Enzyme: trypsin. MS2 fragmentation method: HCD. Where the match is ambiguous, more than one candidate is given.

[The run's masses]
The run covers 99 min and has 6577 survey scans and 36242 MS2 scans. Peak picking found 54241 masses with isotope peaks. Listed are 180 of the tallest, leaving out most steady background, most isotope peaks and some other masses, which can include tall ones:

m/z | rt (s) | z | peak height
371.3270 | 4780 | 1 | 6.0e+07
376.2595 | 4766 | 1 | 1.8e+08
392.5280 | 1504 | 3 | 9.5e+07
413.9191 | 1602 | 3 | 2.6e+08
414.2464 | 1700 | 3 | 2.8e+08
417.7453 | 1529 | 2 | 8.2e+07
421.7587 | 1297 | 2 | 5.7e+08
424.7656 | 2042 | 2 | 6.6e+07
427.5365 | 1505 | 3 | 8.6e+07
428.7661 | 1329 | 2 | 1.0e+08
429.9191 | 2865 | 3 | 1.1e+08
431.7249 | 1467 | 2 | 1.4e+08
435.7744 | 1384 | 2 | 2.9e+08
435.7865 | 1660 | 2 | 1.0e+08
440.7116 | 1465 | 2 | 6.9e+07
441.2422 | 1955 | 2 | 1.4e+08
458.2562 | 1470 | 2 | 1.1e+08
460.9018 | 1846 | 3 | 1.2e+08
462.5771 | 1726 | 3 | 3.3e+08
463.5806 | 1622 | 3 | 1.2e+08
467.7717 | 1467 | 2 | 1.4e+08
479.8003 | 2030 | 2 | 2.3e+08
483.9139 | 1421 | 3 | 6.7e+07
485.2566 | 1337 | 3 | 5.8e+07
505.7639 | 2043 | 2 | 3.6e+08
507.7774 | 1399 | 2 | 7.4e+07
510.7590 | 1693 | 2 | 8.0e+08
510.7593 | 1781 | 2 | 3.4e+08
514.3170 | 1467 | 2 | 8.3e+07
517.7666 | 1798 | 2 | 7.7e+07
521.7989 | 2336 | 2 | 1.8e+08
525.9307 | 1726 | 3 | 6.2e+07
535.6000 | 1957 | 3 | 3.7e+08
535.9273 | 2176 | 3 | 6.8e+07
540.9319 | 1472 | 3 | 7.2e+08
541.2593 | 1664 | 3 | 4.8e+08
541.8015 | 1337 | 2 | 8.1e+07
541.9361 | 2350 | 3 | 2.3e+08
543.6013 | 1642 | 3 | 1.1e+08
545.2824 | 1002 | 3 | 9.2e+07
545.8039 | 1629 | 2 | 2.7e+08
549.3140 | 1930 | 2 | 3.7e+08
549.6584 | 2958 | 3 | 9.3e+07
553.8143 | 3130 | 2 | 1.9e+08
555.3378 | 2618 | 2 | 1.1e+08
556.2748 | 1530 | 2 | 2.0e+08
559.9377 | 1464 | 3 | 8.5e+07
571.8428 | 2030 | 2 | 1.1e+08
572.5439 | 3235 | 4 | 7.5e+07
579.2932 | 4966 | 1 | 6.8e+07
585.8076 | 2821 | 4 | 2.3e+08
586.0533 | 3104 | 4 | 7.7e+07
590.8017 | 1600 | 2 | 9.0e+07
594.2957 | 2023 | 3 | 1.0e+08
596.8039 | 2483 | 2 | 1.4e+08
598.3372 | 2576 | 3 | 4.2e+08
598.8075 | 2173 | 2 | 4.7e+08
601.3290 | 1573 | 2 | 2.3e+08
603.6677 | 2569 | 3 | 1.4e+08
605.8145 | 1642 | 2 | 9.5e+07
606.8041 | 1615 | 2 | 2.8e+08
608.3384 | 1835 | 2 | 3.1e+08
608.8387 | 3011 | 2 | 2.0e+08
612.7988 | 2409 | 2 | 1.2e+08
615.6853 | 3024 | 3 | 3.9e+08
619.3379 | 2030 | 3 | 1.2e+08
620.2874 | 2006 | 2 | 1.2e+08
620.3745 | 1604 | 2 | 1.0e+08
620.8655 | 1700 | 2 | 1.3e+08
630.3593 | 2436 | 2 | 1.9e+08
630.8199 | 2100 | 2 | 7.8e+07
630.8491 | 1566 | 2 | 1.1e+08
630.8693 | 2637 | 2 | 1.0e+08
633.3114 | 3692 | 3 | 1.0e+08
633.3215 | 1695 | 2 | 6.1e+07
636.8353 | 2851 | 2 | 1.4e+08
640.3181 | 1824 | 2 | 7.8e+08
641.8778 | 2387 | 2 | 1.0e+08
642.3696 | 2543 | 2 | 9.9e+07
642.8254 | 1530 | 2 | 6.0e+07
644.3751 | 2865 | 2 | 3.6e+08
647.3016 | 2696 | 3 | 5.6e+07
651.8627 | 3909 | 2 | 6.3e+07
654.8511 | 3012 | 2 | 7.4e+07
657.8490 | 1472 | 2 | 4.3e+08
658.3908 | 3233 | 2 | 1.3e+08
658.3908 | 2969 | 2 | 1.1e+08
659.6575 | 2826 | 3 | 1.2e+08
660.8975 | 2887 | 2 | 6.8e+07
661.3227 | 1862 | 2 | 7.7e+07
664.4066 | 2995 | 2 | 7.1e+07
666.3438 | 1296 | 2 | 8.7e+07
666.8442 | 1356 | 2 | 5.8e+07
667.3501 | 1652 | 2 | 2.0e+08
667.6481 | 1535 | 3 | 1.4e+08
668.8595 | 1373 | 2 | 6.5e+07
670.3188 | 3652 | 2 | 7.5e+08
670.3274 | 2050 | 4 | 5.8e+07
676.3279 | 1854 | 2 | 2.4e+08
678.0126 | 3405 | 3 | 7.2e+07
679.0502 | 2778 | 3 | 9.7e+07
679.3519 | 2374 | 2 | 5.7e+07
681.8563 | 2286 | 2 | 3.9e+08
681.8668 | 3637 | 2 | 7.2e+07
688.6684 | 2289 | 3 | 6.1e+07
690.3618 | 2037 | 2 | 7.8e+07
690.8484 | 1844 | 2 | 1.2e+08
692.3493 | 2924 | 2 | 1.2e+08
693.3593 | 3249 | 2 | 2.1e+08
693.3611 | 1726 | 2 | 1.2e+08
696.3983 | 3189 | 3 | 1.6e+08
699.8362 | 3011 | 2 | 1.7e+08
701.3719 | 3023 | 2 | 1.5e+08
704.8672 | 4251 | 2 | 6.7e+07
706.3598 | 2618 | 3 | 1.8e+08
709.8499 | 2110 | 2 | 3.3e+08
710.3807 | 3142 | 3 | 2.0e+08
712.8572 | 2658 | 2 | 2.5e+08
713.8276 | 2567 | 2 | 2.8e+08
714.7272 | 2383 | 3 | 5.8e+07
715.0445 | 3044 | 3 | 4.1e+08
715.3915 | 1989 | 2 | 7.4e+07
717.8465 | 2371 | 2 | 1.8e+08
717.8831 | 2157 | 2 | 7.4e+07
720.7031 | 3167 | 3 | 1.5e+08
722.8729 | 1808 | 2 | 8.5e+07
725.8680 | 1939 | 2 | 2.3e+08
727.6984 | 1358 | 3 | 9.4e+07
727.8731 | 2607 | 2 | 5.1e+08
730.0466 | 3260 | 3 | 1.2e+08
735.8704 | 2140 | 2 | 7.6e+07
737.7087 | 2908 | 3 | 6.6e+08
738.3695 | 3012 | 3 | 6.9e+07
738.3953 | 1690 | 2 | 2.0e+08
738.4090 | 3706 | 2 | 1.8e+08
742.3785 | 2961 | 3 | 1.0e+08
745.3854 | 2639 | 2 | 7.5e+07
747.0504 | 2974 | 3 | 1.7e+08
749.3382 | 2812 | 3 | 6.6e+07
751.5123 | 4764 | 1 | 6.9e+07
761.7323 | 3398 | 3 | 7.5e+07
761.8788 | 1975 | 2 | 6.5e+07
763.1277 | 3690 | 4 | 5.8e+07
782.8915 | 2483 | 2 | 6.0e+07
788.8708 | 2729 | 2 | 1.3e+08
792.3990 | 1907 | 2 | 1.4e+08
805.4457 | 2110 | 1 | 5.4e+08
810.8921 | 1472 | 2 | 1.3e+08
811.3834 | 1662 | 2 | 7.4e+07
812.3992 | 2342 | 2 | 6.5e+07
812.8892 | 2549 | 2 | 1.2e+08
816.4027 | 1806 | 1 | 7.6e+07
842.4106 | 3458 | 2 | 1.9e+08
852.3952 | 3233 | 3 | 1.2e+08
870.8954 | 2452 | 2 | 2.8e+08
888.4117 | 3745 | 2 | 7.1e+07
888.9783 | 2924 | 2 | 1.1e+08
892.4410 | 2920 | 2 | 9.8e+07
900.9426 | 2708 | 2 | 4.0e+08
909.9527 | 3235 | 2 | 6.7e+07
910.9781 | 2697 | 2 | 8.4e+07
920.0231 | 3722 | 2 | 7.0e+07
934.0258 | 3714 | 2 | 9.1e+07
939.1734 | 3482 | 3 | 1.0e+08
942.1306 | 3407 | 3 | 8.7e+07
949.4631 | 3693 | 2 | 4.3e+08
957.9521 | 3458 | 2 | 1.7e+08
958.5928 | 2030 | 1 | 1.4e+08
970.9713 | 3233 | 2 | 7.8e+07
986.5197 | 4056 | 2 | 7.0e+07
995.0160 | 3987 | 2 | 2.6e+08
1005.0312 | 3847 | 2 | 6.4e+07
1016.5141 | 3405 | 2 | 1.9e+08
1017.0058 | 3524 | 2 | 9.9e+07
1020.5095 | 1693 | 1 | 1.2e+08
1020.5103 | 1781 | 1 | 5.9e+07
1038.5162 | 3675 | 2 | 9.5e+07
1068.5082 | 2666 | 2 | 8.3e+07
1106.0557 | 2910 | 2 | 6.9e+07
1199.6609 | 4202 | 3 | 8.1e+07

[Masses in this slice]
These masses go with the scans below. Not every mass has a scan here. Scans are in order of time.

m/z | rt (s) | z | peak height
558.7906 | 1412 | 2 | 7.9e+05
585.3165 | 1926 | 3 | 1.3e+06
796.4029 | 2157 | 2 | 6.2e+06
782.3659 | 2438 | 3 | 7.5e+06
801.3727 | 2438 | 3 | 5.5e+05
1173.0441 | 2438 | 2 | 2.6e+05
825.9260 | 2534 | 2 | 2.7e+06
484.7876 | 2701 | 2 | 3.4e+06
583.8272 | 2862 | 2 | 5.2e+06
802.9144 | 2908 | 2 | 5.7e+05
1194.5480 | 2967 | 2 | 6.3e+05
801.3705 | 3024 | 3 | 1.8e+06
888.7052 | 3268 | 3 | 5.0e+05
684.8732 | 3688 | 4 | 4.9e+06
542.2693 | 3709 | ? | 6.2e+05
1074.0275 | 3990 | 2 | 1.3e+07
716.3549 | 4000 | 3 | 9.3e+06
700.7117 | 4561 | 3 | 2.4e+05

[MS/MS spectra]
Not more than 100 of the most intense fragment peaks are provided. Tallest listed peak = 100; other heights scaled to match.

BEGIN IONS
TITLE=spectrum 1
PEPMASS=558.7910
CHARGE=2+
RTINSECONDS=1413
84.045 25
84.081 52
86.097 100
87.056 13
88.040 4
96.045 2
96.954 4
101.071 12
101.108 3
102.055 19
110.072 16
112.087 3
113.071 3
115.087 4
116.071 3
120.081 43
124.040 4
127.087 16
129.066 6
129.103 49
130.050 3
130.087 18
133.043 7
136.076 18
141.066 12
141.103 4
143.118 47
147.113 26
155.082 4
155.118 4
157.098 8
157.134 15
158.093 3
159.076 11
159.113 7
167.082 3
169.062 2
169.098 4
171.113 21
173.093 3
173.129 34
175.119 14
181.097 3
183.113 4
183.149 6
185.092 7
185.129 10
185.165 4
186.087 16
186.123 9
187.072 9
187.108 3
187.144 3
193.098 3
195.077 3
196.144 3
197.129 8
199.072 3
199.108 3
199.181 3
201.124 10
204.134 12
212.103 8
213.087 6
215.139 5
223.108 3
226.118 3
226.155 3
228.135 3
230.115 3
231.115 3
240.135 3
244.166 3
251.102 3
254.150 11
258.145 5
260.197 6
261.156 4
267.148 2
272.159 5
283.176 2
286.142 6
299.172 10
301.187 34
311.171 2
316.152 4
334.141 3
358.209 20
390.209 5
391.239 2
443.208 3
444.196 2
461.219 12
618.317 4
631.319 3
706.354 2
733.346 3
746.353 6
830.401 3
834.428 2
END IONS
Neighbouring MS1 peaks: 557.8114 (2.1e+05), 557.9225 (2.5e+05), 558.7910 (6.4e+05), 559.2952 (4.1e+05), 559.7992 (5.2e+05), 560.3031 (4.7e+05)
Assignments: {"147.113": "y1 +K", "204.134": "y2 +G", "301.187": "y3 +P", "461.219": "y4 +C(+57.02)", "631.319": "y6 +AV", "746.353": "y7 +D", "171.113": "b2 +GI", "272.159": "b3 +T", "129.103": "y1-H2O", "130.087": "y1-NH3", "186.123": "y2-H2O", "187.108": "y2-NH3", "283.176": "y3-H2O", "443.208": "y4-H2O", "444.196": "y4-NH3", "254.150": "b3-H2O", "143.118": "a2", "244.166": "a3", "286.142": "int(VDA)", "316.152": "int(TVD)", "84.081": "imm. K-NH3", "86.097": "imm. L/I", "88.040": "imm. D", "101.108": "imm. K", "133.043": "imm. C(cam)"}
Leading candidate: GITVDAVC(+57.02)PGK (firm)

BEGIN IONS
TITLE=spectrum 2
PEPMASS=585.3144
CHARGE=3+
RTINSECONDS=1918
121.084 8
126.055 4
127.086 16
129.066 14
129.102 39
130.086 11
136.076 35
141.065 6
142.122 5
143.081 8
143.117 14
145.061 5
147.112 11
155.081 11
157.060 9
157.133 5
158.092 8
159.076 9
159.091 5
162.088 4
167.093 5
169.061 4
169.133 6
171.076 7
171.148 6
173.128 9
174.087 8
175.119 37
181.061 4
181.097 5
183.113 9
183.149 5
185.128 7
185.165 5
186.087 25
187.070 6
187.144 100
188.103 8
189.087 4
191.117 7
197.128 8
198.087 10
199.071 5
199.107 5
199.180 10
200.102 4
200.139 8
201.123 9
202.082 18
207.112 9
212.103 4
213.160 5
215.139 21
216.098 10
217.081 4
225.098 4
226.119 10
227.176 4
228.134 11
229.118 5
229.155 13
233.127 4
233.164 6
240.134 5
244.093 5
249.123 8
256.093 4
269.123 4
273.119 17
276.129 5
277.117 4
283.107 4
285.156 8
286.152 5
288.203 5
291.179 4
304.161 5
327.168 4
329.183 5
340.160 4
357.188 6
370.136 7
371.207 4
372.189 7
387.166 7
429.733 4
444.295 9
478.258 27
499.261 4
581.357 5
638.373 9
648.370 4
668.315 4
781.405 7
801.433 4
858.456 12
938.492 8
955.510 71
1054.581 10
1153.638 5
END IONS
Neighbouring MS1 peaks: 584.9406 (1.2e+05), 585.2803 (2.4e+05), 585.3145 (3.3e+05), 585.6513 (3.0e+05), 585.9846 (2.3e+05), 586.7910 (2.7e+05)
Assignments: {"175.119": "y1 +R", "288.203": "y2 +L", "444.295": "y4 +GV", "581.357": "y5 +H", "291.179": "y5(2+)", "638.373": "y6 +G", "801.433": "y7 +Y", "858.456": "y8 +G", "429.733": "y8(2+)", "955.510": "y9 +P", "478.258": "y9(2+)", "1054.581": "y10 +V", "1153.638": "y11 +V", "215.139": "b2 +TL", "329.183": "b3 +N", "158.092": "y1-NH3", "938.492": "y9-NH3", "197.128": "b2-H2O", "187.144": "a2", "273.119": "int(SGQ)", "285.156": "int(GQV)", "372.189": "int(LNSG)", "136.076": "imm. Y"}
Leading candidate: TLNSGQVVPGYGHGVLR (firm)

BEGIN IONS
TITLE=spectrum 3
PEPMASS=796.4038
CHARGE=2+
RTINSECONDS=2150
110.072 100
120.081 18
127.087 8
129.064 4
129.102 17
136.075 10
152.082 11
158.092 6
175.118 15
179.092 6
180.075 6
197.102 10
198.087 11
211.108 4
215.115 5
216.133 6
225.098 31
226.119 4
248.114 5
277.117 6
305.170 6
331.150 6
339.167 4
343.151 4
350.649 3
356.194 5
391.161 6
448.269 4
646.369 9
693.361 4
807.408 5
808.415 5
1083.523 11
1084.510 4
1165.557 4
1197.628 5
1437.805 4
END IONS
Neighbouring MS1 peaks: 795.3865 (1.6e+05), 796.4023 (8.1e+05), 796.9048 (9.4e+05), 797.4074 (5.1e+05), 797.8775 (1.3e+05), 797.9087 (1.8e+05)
Assignments: none
Leading candidate: no reliable match

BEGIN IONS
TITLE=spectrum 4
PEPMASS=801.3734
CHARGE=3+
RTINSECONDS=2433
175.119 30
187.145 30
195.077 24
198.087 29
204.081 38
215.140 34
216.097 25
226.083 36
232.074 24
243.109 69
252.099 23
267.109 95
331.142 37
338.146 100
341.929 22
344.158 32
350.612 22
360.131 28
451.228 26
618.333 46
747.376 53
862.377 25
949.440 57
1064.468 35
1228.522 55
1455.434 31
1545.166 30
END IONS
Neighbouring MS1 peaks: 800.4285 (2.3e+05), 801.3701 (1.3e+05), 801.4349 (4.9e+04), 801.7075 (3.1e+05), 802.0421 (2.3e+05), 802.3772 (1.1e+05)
Assignments: {"175.119": "y1 +R", "618.333": "y5", "747.376": "y6 +E", "949.440": "y8 +SD", "1064.468": "y9 +D", "215.140": "b2 +LT", "187.145": "a2", "331.142": "int(C(+57.02)AV)", "344.158": "int(TNQ)"}
Leading candidate: LTNQFLQC(+57.02)AVYDSDESNK(+57.02)GR (speculative)

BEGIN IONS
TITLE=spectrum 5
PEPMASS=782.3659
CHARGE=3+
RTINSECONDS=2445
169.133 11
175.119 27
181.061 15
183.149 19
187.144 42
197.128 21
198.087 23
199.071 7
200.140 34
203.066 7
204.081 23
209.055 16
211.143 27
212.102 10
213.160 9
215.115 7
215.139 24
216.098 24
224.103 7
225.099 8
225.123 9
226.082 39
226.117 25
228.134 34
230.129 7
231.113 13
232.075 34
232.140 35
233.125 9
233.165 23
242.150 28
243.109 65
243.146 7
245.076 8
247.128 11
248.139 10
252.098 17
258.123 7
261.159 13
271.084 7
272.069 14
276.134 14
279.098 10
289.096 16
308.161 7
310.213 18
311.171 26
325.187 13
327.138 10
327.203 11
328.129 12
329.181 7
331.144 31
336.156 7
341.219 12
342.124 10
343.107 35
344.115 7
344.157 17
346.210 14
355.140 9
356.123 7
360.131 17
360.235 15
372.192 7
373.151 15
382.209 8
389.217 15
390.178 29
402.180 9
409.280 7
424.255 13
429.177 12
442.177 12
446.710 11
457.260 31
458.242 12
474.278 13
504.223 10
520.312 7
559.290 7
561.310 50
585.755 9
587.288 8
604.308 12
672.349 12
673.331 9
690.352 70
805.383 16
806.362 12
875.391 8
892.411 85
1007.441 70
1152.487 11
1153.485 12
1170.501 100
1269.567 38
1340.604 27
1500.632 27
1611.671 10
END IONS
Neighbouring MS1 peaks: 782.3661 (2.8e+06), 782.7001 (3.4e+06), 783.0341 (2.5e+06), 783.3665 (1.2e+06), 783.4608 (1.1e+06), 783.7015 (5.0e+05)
Assignments: {"175.119": "y1 +R", "232.140": "y2 +G", "360.235": "y3 +K", "474.278": "y4 +N", "561.310": "y5 +S", "690.352": "y6 +E", "805.383": "y7 +D", "892.411": "y8 +S", "446.710": "y8(2+)", "1007.441": "y9 +D", "504.223": "y9(2+)", "1170.501": "y10 +Y", "585.755": "y10(2+)", "1269.567": "y11 +V", "1340.604": "y12 +A", "1500.632": "y13 +C(+57.02)", "215.139": "b2 +LT", "329.181": "b3 +N", "604.308": "b5 +QF", "215.115": "y2-NH3", "673.331": "y6-NH3", "875.391": "y8-NH3", "1152.487": "y10-H2O", "1153.485": "y10-NH3", "1611.671": "y14-NH3", "197.128": "b2-H2O", "311.171": "b3-H2O", "587.288": "b5-NH3", "187.144": "a2", "198.087": "int(TN-H2O)", "203.066": "int(DS)", "204.081": "int(C(+57.02)A-CO)", "216.098": "int(TN)", "232.075": "int(C(+57.02)A)", "233.165": "int(FL-CO)", "242.150": "int(LQ)", "243.109": "int(NQ)", "243.146": "int(NK)", "245.076": "int(DE)", "248.139": "int(QF-CO)", "261.159": "int(FL)", "276.134": "int(QF)", "279.098": "int(YD)", "289.096": "int(QC(+57.02))", "331.144": "int(C(+57.02)AV)", "344.157": "int(TNQ)", "360.131": "int(QC(+57.02)A)", "389.217": "int(QFL)", "390.178": "int(NQF)", "402.180": "int(LQC(+57.02))"}
Leading candidate: LTNQFLQC(+57.02)AVYDSDESNKGR (firm)

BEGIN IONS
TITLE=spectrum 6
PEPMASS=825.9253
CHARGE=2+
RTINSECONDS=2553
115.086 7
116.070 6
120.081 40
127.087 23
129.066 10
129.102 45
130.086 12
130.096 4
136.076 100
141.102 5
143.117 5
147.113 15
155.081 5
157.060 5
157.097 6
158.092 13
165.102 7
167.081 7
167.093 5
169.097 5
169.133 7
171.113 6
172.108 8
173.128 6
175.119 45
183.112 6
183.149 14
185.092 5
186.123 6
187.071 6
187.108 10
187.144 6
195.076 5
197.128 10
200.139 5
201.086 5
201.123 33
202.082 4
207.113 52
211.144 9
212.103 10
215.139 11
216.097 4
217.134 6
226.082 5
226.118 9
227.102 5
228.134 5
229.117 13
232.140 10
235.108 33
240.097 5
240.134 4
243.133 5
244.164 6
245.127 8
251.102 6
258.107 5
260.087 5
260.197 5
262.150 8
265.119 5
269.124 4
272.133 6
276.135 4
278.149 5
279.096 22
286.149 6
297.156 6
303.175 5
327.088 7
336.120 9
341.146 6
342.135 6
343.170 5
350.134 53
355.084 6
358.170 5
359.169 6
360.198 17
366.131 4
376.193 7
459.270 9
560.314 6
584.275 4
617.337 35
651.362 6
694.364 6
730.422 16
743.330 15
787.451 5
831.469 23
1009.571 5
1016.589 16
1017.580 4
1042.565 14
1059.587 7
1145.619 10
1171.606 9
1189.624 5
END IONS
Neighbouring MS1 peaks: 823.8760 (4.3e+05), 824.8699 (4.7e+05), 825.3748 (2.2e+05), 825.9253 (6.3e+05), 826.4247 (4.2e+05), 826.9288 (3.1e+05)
Assignments: {"175.119": "y1 +R", "232.140": "y2 +G", "303.175": "y3 +A", "360.198": "y4 +G", "459.270": "y5 +V", "560.314": "y6 +T", "617.337": "y7 +G", "730.422": "y8 +I", "831.469": "y9 +T", "1059.587": "y11 +GK(+43.01)", "651.362": "y13(2+) +LE", "235.108": "b2 +AY", "350.134": "b3 +D", "158.092": "y1-NH3", "286.149": "y3-NH3", "343.170": "y4-NH3", "1042.565": "y11-NH3", "1171.606": "y12-NH3", "207.113": "a2", "129.066": "int(GA)", "129.102": "int(VG-CO)", "143.117": "int(IG-CO)", "157.097": "int(VG)", "171.113": "int(IG)", "173.128": "int(TV-CO)", "183.112": "int(TV-H2O)", "187.071": "int(EG)", "187.144": "int(TI-CO)", "197.128": "int(TI-H2O)", "201.123": "int(TV)", "215.139": "int(TI)", "228.134": "int(VGA)", "229.117": "int(DL)", "243.133": "int(LE)", "251.102": "int(YD-CO)", "279.096": "int(YD)", "358.170": "int(EGK(+43.01))", "136.076": "imm. Y"}
Leading candidate: AYDLEGK(+43.01)TIGTVGAGR (fair)

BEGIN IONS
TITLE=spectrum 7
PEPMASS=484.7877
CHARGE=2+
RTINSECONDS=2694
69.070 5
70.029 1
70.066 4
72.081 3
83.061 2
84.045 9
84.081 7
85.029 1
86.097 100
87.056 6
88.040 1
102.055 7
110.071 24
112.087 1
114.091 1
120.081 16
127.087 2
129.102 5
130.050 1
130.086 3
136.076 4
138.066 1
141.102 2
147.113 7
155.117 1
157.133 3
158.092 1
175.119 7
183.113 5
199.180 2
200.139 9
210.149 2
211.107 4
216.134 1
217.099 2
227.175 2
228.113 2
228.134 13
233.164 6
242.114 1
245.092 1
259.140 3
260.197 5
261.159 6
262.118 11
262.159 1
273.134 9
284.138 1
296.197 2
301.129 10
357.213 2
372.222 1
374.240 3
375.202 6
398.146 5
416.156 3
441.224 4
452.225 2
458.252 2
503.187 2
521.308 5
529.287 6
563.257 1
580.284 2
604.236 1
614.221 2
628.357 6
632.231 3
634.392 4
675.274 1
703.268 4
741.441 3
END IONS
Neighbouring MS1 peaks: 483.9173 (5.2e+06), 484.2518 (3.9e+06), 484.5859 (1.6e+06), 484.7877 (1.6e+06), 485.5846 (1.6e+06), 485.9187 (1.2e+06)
Assignments: {"175.119": "y1 +R", "458.252": "y3 +PW", "529.287": "y4 +A", "628.357": "y5 +V", "741.441": "y6 +I", "228.134": "b2 +LN", "158.092": "y1-NH3", "441.224": "y3-NH3", "211.107": "b2-NH3", "200.139": "a2", "284.138": "int(PW)", "70.066": "imm. P", "72.081": "imm. V", "86.097": "imm. L/I", "87.056": "imm. N", "112.087": "imm. R-NH3"}
Leading candidate: LNIVAPWR (firm)

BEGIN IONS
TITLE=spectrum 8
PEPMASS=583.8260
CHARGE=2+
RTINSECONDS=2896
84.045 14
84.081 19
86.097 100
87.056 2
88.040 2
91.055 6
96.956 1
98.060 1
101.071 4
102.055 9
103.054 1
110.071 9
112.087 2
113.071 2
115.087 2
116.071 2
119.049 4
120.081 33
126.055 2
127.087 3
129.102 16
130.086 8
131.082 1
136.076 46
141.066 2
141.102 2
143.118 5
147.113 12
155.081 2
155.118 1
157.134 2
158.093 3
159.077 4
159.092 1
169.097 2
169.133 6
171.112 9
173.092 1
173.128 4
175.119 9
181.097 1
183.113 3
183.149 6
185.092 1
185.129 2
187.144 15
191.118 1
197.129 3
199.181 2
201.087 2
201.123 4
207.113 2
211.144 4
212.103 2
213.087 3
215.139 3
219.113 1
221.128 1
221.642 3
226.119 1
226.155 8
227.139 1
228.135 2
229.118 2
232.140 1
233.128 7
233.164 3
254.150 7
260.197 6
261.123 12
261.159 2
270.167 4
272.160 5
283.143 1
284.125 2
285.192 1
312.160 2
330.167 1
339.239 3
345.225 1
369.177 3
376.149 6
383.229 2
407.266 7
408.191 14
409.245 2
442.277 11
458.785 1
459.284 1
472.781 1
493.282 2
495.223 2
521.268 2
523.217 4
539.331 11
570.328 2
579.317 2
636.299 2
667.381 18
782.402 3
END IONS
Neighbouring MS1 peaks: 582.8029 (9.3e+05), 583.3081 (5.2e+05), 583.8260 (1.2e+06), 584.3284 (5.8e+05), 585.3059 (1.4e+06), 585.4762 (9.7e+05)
Assignments: {"147.113": "y1 +K", "260.197": "y2 +I", "407.266": "y3 +F", "570.328": "y4 +Y", "667.381": "y5 +P", "782.402": "y6 +D", "171.112": "b2 +LG", "272.160": "b3 +T", "129.102": "y1-H2O", "130.086": "y1-NH3", "254.150": "b3-H2O", "579.317": "b6-H2O", "143.118": "a2", "131.082": "int(GT-CO)", "141.066": "int(GT-H2O)", "159.077": "int(GT)", "185.092": "int(DP-CO)", "187.144": "int(TI-CO)", "197.129": "int(TI-H2O)", "201.123": "int(ID-CO)", "213.087": "int(DP)", "215.139": "int(TI)", "229.118": "int(ID)", "233.128": "int(PY-CO)", "233.164": "int(FI-CO)", "261.123": "int(PY)", "261.159": "int(FI)", "330.167": "int(TID)", "376.149": "int(DPY)", "408.191": "int(PYF)", "523.217": "int(DPYF)", "84.081": "imm. K-NH3", "86.097": "imm. L/I", "88.040": "imm. D", "120.081": "imm. F", "136.076": "imm. Y"}
Leading candidate: LGTIDPYFIK (firm)

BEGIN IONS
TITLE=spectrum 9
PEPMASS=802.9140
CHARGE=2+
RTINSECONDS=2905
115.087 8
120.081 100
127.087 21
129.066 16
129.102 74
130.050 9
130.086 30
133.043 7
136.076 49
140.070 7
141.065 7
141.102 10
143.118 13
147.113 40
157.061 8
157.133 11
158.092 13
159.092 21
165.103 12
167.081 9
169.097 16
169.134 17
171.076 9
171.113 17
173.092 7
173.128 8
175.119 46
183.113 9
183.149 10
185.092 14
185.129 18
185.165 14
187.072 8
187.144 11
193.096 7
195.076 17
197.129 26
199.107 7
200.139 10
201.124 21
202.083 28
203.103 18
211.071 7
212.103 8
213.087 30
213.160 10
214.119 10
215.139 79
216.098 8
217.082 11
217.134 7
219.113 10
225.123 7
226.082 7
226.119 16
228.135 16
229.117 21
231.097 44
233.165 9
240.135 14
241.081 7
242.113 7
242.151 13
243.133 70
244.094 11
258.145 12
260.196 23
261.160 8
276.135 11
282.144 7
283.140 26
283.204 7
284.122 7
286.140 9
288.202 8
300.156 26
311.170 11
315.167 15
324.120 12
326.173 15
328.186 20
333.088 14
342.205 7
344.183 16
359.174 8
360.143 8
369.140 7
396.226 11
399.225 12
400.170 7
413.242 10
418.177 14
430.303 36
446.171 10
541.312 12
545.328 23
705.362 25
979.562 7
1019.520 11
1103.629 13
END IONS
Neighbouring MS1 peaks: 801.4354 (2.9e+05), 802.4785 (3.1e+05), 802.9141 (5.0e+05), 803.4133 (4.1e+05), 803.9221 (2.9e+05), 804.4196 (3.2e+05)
Assignments: {"147.113": "y1 +K", "260.196": "y2 +L", "430.303": "y4 +GI", "545.328": "y5 +N(+0.98)", "705.362": "y6 +C(+57.02)", "1019.520": "y9 +SNI", "243.133": "b2 +IE", "344.183": "b3 +T", "129.102": "y1-H2O", "130.086": "y1-NH3", "225.123": "b2-H2O", "326.173": "b3-H2O", "215.139": "a2", "286.140": "int(N(+0.98)GI)", "315.167": "int(LSN)", "333.088": "int(C(+57.02)N(+0.98)G)", "360.143": "int(ETE)", "399.225": "int(N(+0.98)GIL)", "446.171": "int(IC(+57.02)N(+0.98)G)", "133.043": "imm. C(cam)"}
Leading candidate: IETELSNIC(+57.02)N(+0.98)GILK (firm)

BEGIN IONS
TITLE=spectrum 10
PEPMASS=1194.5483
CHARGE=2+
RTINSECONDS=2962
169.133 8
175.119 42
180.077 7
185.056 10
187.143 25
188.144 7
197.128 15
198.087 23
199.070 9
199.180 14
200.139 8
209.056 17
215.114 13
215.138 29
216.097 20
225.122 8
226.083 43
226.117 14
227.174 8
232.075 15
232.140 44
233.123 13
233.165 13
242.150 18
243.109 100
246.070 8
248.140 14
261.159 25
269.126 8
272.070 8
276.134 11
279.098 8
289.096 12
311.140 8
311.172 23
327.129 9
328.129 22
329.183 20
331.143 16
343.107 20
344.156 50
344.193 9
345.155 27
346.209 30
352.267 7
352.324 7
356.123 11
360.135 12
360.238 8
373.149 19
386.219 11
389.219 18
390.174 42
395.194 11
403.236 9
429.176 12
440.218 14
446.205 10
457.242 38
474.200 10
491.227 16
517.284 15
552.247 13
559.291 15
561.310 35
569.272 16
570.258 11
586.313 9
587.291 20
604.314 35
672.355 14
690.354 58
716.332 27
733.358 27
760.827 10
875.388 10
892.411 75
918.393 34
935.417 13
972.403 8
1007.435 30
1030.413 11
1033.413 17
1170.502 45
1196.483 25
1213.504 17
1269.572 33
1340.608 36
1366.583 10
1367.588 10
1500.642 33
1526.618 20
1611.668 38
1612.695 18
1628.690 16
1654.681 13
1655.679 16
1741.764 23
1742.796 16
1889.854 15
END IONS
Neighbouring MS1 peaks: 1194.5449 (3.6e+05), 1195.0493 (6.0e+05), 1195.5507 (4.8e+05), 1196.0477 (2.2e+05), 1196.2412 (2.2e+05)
Assignments: none
Leading candidate: no peptide assigned

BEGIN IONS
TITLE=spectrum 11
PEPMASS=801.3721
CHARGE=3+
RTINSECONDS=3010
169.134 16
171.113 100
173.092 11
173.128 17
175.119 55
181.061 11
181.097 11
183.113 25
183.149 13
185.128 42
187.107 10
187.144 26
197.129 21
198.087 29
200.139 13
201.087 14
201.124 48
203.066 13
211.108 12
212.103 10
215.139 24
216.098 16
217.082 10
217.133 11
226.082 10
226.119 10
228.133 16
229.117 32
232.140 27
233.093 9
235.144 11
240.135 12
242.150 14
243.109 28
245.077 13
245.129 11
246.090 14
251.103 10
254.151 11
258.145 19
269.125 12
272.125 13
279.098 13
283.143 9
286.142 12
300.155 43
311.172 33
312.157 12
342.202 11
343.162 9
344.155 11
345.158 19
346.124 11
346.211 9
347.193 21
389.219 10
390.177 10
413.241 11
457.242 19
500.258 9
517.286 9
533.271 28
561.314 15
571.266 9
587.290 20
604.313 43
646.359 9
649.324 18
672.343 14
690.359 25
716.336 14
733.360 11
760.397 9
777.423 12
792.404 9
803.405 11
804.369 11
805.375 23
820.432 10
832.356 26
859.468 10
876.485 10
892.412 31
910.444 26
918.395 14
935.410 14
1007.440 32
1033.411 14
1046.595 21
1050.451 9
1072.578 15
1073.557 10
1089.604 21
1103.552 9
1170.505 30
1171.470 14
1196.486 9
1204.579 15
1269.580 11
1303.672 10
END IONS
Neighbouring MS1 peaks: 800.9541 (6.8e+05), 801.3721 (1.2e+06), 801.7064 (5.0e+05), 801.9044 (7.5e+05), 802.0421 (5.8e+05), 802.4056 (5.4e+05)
Assignments: none
Leading candidate: none found

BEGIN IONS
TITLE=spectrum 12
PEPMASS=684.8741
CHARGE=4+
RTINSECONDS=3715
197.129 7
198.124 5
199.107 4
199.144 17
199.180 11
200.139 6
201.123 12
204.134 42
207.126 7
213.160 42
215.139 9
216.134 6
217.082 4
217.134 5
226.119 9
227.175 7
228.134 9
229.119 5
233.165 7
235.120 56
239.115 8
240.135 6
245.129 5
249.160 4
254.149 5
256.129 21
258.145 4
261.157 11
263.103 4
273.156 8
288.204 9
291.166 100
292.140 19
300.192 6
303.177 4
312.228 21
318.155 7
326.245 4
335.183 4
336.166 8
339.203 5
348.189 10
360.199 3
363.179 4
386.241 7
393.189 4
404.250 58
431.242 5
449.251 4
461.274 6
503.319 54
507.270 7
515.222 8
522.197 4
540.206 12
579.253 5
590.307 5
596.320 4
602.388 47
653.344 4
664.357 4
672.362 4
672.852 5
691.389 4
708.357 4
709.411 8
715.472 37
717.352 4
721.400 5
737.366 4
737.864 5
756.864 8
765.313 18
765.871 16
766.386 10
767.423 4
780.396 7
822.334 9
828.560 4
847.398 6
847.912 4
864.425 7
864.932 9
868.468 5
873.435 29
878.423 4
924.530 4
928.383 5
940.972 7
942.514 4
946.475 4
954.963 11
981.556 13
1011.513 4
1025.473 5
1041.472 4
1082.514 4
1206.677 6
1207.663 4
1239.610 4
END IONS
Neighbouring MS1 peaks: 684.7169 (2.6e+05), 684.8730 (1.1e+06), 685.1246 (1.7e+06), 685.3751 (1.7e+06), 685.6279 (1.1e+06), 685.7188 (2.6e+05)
Assignments: {"204.134": "y2 +GK", "291.166": "y3 +S", "404.250": "y4 +L", "503.319": "y5 +V", "602.388": "y6 +V", "715.472": "y7 +L", "828.560": "y8 +I", "216.134": "b2 +SK", "507.270": "b4 +PH(+57.02)", "721.400": "b6 +TI", "868.468": "b7 +F", "981.556": "b8 +L", "672.362": "b11(2+) +PQH", "780.396": "b13(2+) +TD", "873.435": "b15(2+) +AD", "954.963": "b16(2+) +Y", "1011.513": "b17(2+) +I", "273.156": "y3-H2O", "386.241": "y4-H2O", "198.124": "b2-H2O", "199.107": "b2-NH3", "590.307": "b5-H2O", "864.425": "b15-H2O(2+)", "197.129": "int(TI-H2O)", "199.144": "int(VV)", "199.180": "int(IL-CO)", "201.123": "int(LS)", "213.160": "int(LV)", "215.139": "int(TI)", "217.082": "int(TD)", "226.119": "int(PQ)", "227.175": "int(IL)", "239.115": "int(HT)", "240.135": "int(LSG-H2O)", "258.145": "int(LSG)", "292.140": "int(PH(+57.02))", "300.192": "int(VLS)", "312.228": "int(LVV)", "326.245": "int(ILV)", "339.203": "int(LPQ)", "363.179": "int(PQH)", "393.189": "int(PH(+57.02)T)", "579.253": "int(PQHTD)", "653.344": "int(PH(+57.02)TIF)", "864.932": "b15-H2O(2+) 13C"}
Leading candidate: SKPH(+57.02)TIFLPQHTDADYILVVLSGK (tentative) or SK(+57.02)PHTIFLPQHTDADYILVVLSGK (speculative)
Too few site-determining ions to place the modification firmly.

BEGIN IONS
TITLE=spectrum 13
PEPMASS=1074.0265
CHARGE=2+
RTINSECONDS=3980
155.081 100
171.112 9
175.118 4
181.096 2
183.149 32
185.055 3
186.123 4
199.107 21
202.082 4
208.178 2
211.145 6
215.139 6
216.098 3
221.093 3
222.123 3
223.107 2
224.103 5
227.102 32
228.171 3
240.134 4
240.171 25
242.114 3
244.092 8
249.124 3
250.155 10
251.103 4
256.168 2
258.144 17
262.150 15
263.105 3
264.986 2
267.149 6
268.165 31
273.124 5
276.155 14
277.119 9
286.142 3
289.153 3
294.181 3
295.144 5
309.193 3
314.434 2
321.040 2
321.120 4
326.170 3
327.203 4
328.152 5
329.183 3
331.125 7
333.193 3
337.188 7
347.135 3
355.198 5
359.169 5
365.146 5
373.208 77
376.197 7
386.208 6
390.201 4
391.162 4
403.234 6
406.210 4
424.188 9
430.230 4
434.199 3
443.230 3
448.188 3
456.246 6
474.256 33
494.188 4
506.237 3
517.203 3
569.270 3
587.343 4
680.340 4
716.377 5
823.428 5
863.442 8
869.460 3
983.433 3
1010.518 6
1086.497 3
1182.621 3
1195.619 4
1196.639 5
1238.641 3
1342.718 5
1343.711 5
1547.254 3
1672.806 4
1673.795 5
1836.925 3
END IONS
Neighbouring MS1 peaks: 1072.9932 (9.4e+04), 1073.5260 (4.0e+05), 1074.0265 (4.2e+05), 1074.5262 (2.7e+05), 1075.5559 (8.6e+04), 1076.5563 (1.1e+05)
Assignments: {"276.155": "y2 +EK", "373.208": "y3 +P", "474.256": "y4 +T", "587.343": "y5 +I", "716.377": "y6 +E", "1673.795": "y14", "273.124": "b3 +GSQ", "386.208": "b4 +I", "1672.806": "b15", "258.144": "y2-H2O", "355.198": "y3-H2O", "456.246": "y4-H2O", "328.152": "int(TPE)", "329.183": "int(SQI)", "333.193": "int(FGK)"}
Leading candidate: GSQISSNNFGKFYEITPEK at M+1 (good)

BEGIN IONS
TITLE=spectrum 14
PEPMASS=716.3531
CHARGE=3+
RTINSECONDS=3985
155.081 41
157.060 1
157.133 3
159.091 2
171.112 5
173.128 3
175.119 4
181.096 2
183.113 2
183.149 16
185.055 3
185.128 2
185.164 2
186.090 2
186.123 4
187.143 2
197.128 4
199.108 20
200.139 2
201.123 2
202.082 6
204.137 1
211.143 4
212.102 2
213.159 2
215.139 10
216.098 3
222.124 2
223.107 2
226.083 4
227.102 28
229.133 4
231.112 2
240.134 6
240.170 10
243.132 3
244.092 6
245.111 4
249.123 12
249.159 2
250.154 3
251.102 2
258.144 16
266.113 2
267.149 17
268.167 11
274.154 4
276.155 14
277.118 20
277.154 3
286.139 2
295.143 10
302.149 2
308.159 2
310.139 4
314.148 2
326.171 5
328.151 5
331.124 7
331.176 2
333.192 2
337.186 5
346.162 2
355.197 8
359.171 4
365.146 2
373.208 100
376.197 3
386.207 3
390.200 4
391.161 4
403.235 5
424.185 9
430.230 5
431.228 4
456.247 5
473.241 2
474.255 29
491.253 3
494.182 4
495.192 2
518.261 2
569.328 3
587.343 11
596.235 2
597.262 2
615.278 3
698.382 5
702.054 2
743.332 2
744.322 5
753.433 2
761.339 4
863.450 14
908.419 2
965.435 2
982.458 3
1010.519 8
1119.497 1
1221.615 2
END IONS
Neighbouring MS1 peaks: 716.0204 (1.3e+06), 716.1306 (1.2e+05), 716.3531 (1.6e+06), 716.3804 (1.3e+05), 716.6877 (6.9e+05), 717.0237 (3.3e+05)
Assignments: {"276.155": "y2 +EK", "373.208": "y3 +P", "474.255": "y4 +T", "587.343": "y5 +I", "386.207": "b4", "473.241": "b5 +S", "258.144": "y2-H2O", "355.197": "y3-H2O", "456.247": "y4-H2O", "569.328": "y5-H2O", "698.382": "y6-H2O", "431.228": "y7-H2O(2+)", "310.139": "int(TPE-H2O)", "328.151": "int(TPE)", "333.192": "int(FGK)"}
Leading candidate: GSQISSNNFGKFYEITPEK at M+1 (fair)

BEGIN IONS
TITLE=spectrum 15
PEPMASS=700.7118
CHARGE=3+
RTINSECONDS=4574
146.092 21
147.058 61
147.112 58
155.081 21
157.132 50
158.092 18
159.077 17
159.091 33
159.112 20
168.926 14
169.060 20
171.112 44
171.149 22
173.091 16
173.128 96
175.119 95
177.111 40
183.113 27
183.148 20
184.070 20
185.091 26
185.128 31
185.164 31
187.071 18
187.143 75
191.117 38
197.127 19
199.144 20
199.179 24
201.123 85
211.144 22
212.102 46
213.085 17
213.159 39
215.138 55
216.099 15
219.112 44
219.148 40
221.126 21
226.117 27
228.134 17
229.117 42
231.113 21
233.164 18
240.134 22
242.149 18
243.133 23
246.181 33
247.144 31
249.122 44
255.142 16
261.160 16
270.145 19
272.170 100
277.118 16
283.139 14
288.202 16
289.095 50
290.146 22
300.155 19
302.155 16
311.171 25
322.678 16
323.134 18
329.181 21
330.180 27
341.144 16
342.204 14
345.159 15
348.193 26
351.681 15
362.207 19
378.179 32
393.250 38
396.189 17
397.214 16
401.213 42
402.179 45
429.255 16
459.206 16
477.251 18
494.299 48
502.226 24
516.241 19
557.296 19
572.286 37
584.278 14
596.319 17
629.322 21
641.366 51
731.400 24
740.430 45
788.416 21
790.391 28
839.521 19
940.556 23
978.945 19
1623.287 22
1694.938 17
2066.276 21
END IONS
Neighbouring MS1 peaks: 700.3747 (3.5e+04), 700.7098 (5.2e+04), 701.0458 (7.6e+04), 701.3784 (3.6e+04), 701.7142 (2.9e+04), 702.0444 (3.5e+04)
Assignments: {"147.112": "y1 +K", "246.181": "y2 +V", "393.250": "y3 +F", "197.127": "y3(2+)", "494.299": "y4 +T", "641.366": "y5 +F", "740.430": "y6 +V", "940.556": "y8 +TV", "171.112": "b2 +AV", "345.159": "b3 +C(+71.04)", "459.206": "b4 +N", "572.286": "b5 +L", "790.391": "b7 +FA", "362.207": "y6-NH3(2+)"}
Leading candidate: AVC(+71.04)NLFALEGATVVFTFVK (fair)

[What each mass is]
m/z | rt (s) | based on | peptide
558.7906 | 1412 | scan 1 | GITVDAVC(+57.02)PGK
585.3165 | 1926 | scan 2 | TLNSGQVVPGYGHGVLR
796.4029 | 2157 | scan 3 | unknown
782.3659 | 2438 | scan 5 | LTNQFLQC(+57.02)AVYDSDESNKGR
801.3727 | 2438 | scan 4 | LTNQFLQC(+57.02)AVYDSDESNK(+57.02)GR (only a guess)
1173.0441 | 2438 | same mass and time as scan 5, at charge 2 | LTNQFLQC(+57.02)AVYDSDESNKGR
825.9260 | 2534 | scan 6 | AYDLEGK(+43.01)TIGTVGAGR (uncertain)
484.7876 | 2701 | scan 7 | LNIVAPWR
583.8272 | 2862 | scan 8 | LGTIDPYFIK
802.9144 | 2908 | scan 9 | IETELSNIC(+57.02)N(+0.98)GILK
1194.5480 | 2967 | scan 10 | unknown
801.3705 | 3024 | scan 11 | unknown
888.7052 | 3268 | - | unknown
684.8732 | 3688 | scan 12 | SKPH(+57.02)TIFLPQHTDADYILVVLSGK (uncertain)
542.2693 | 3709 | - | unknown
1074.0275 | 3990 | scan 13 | GSQISSNNFGKFYEITPEK at M+1
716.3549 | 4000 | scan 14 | GSQISSNNFGKFYEITPEK at M+1 (uncertain)
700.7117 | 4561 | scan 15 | AVC(+71.04)NLFALEGATVVFTFVK (uncertain)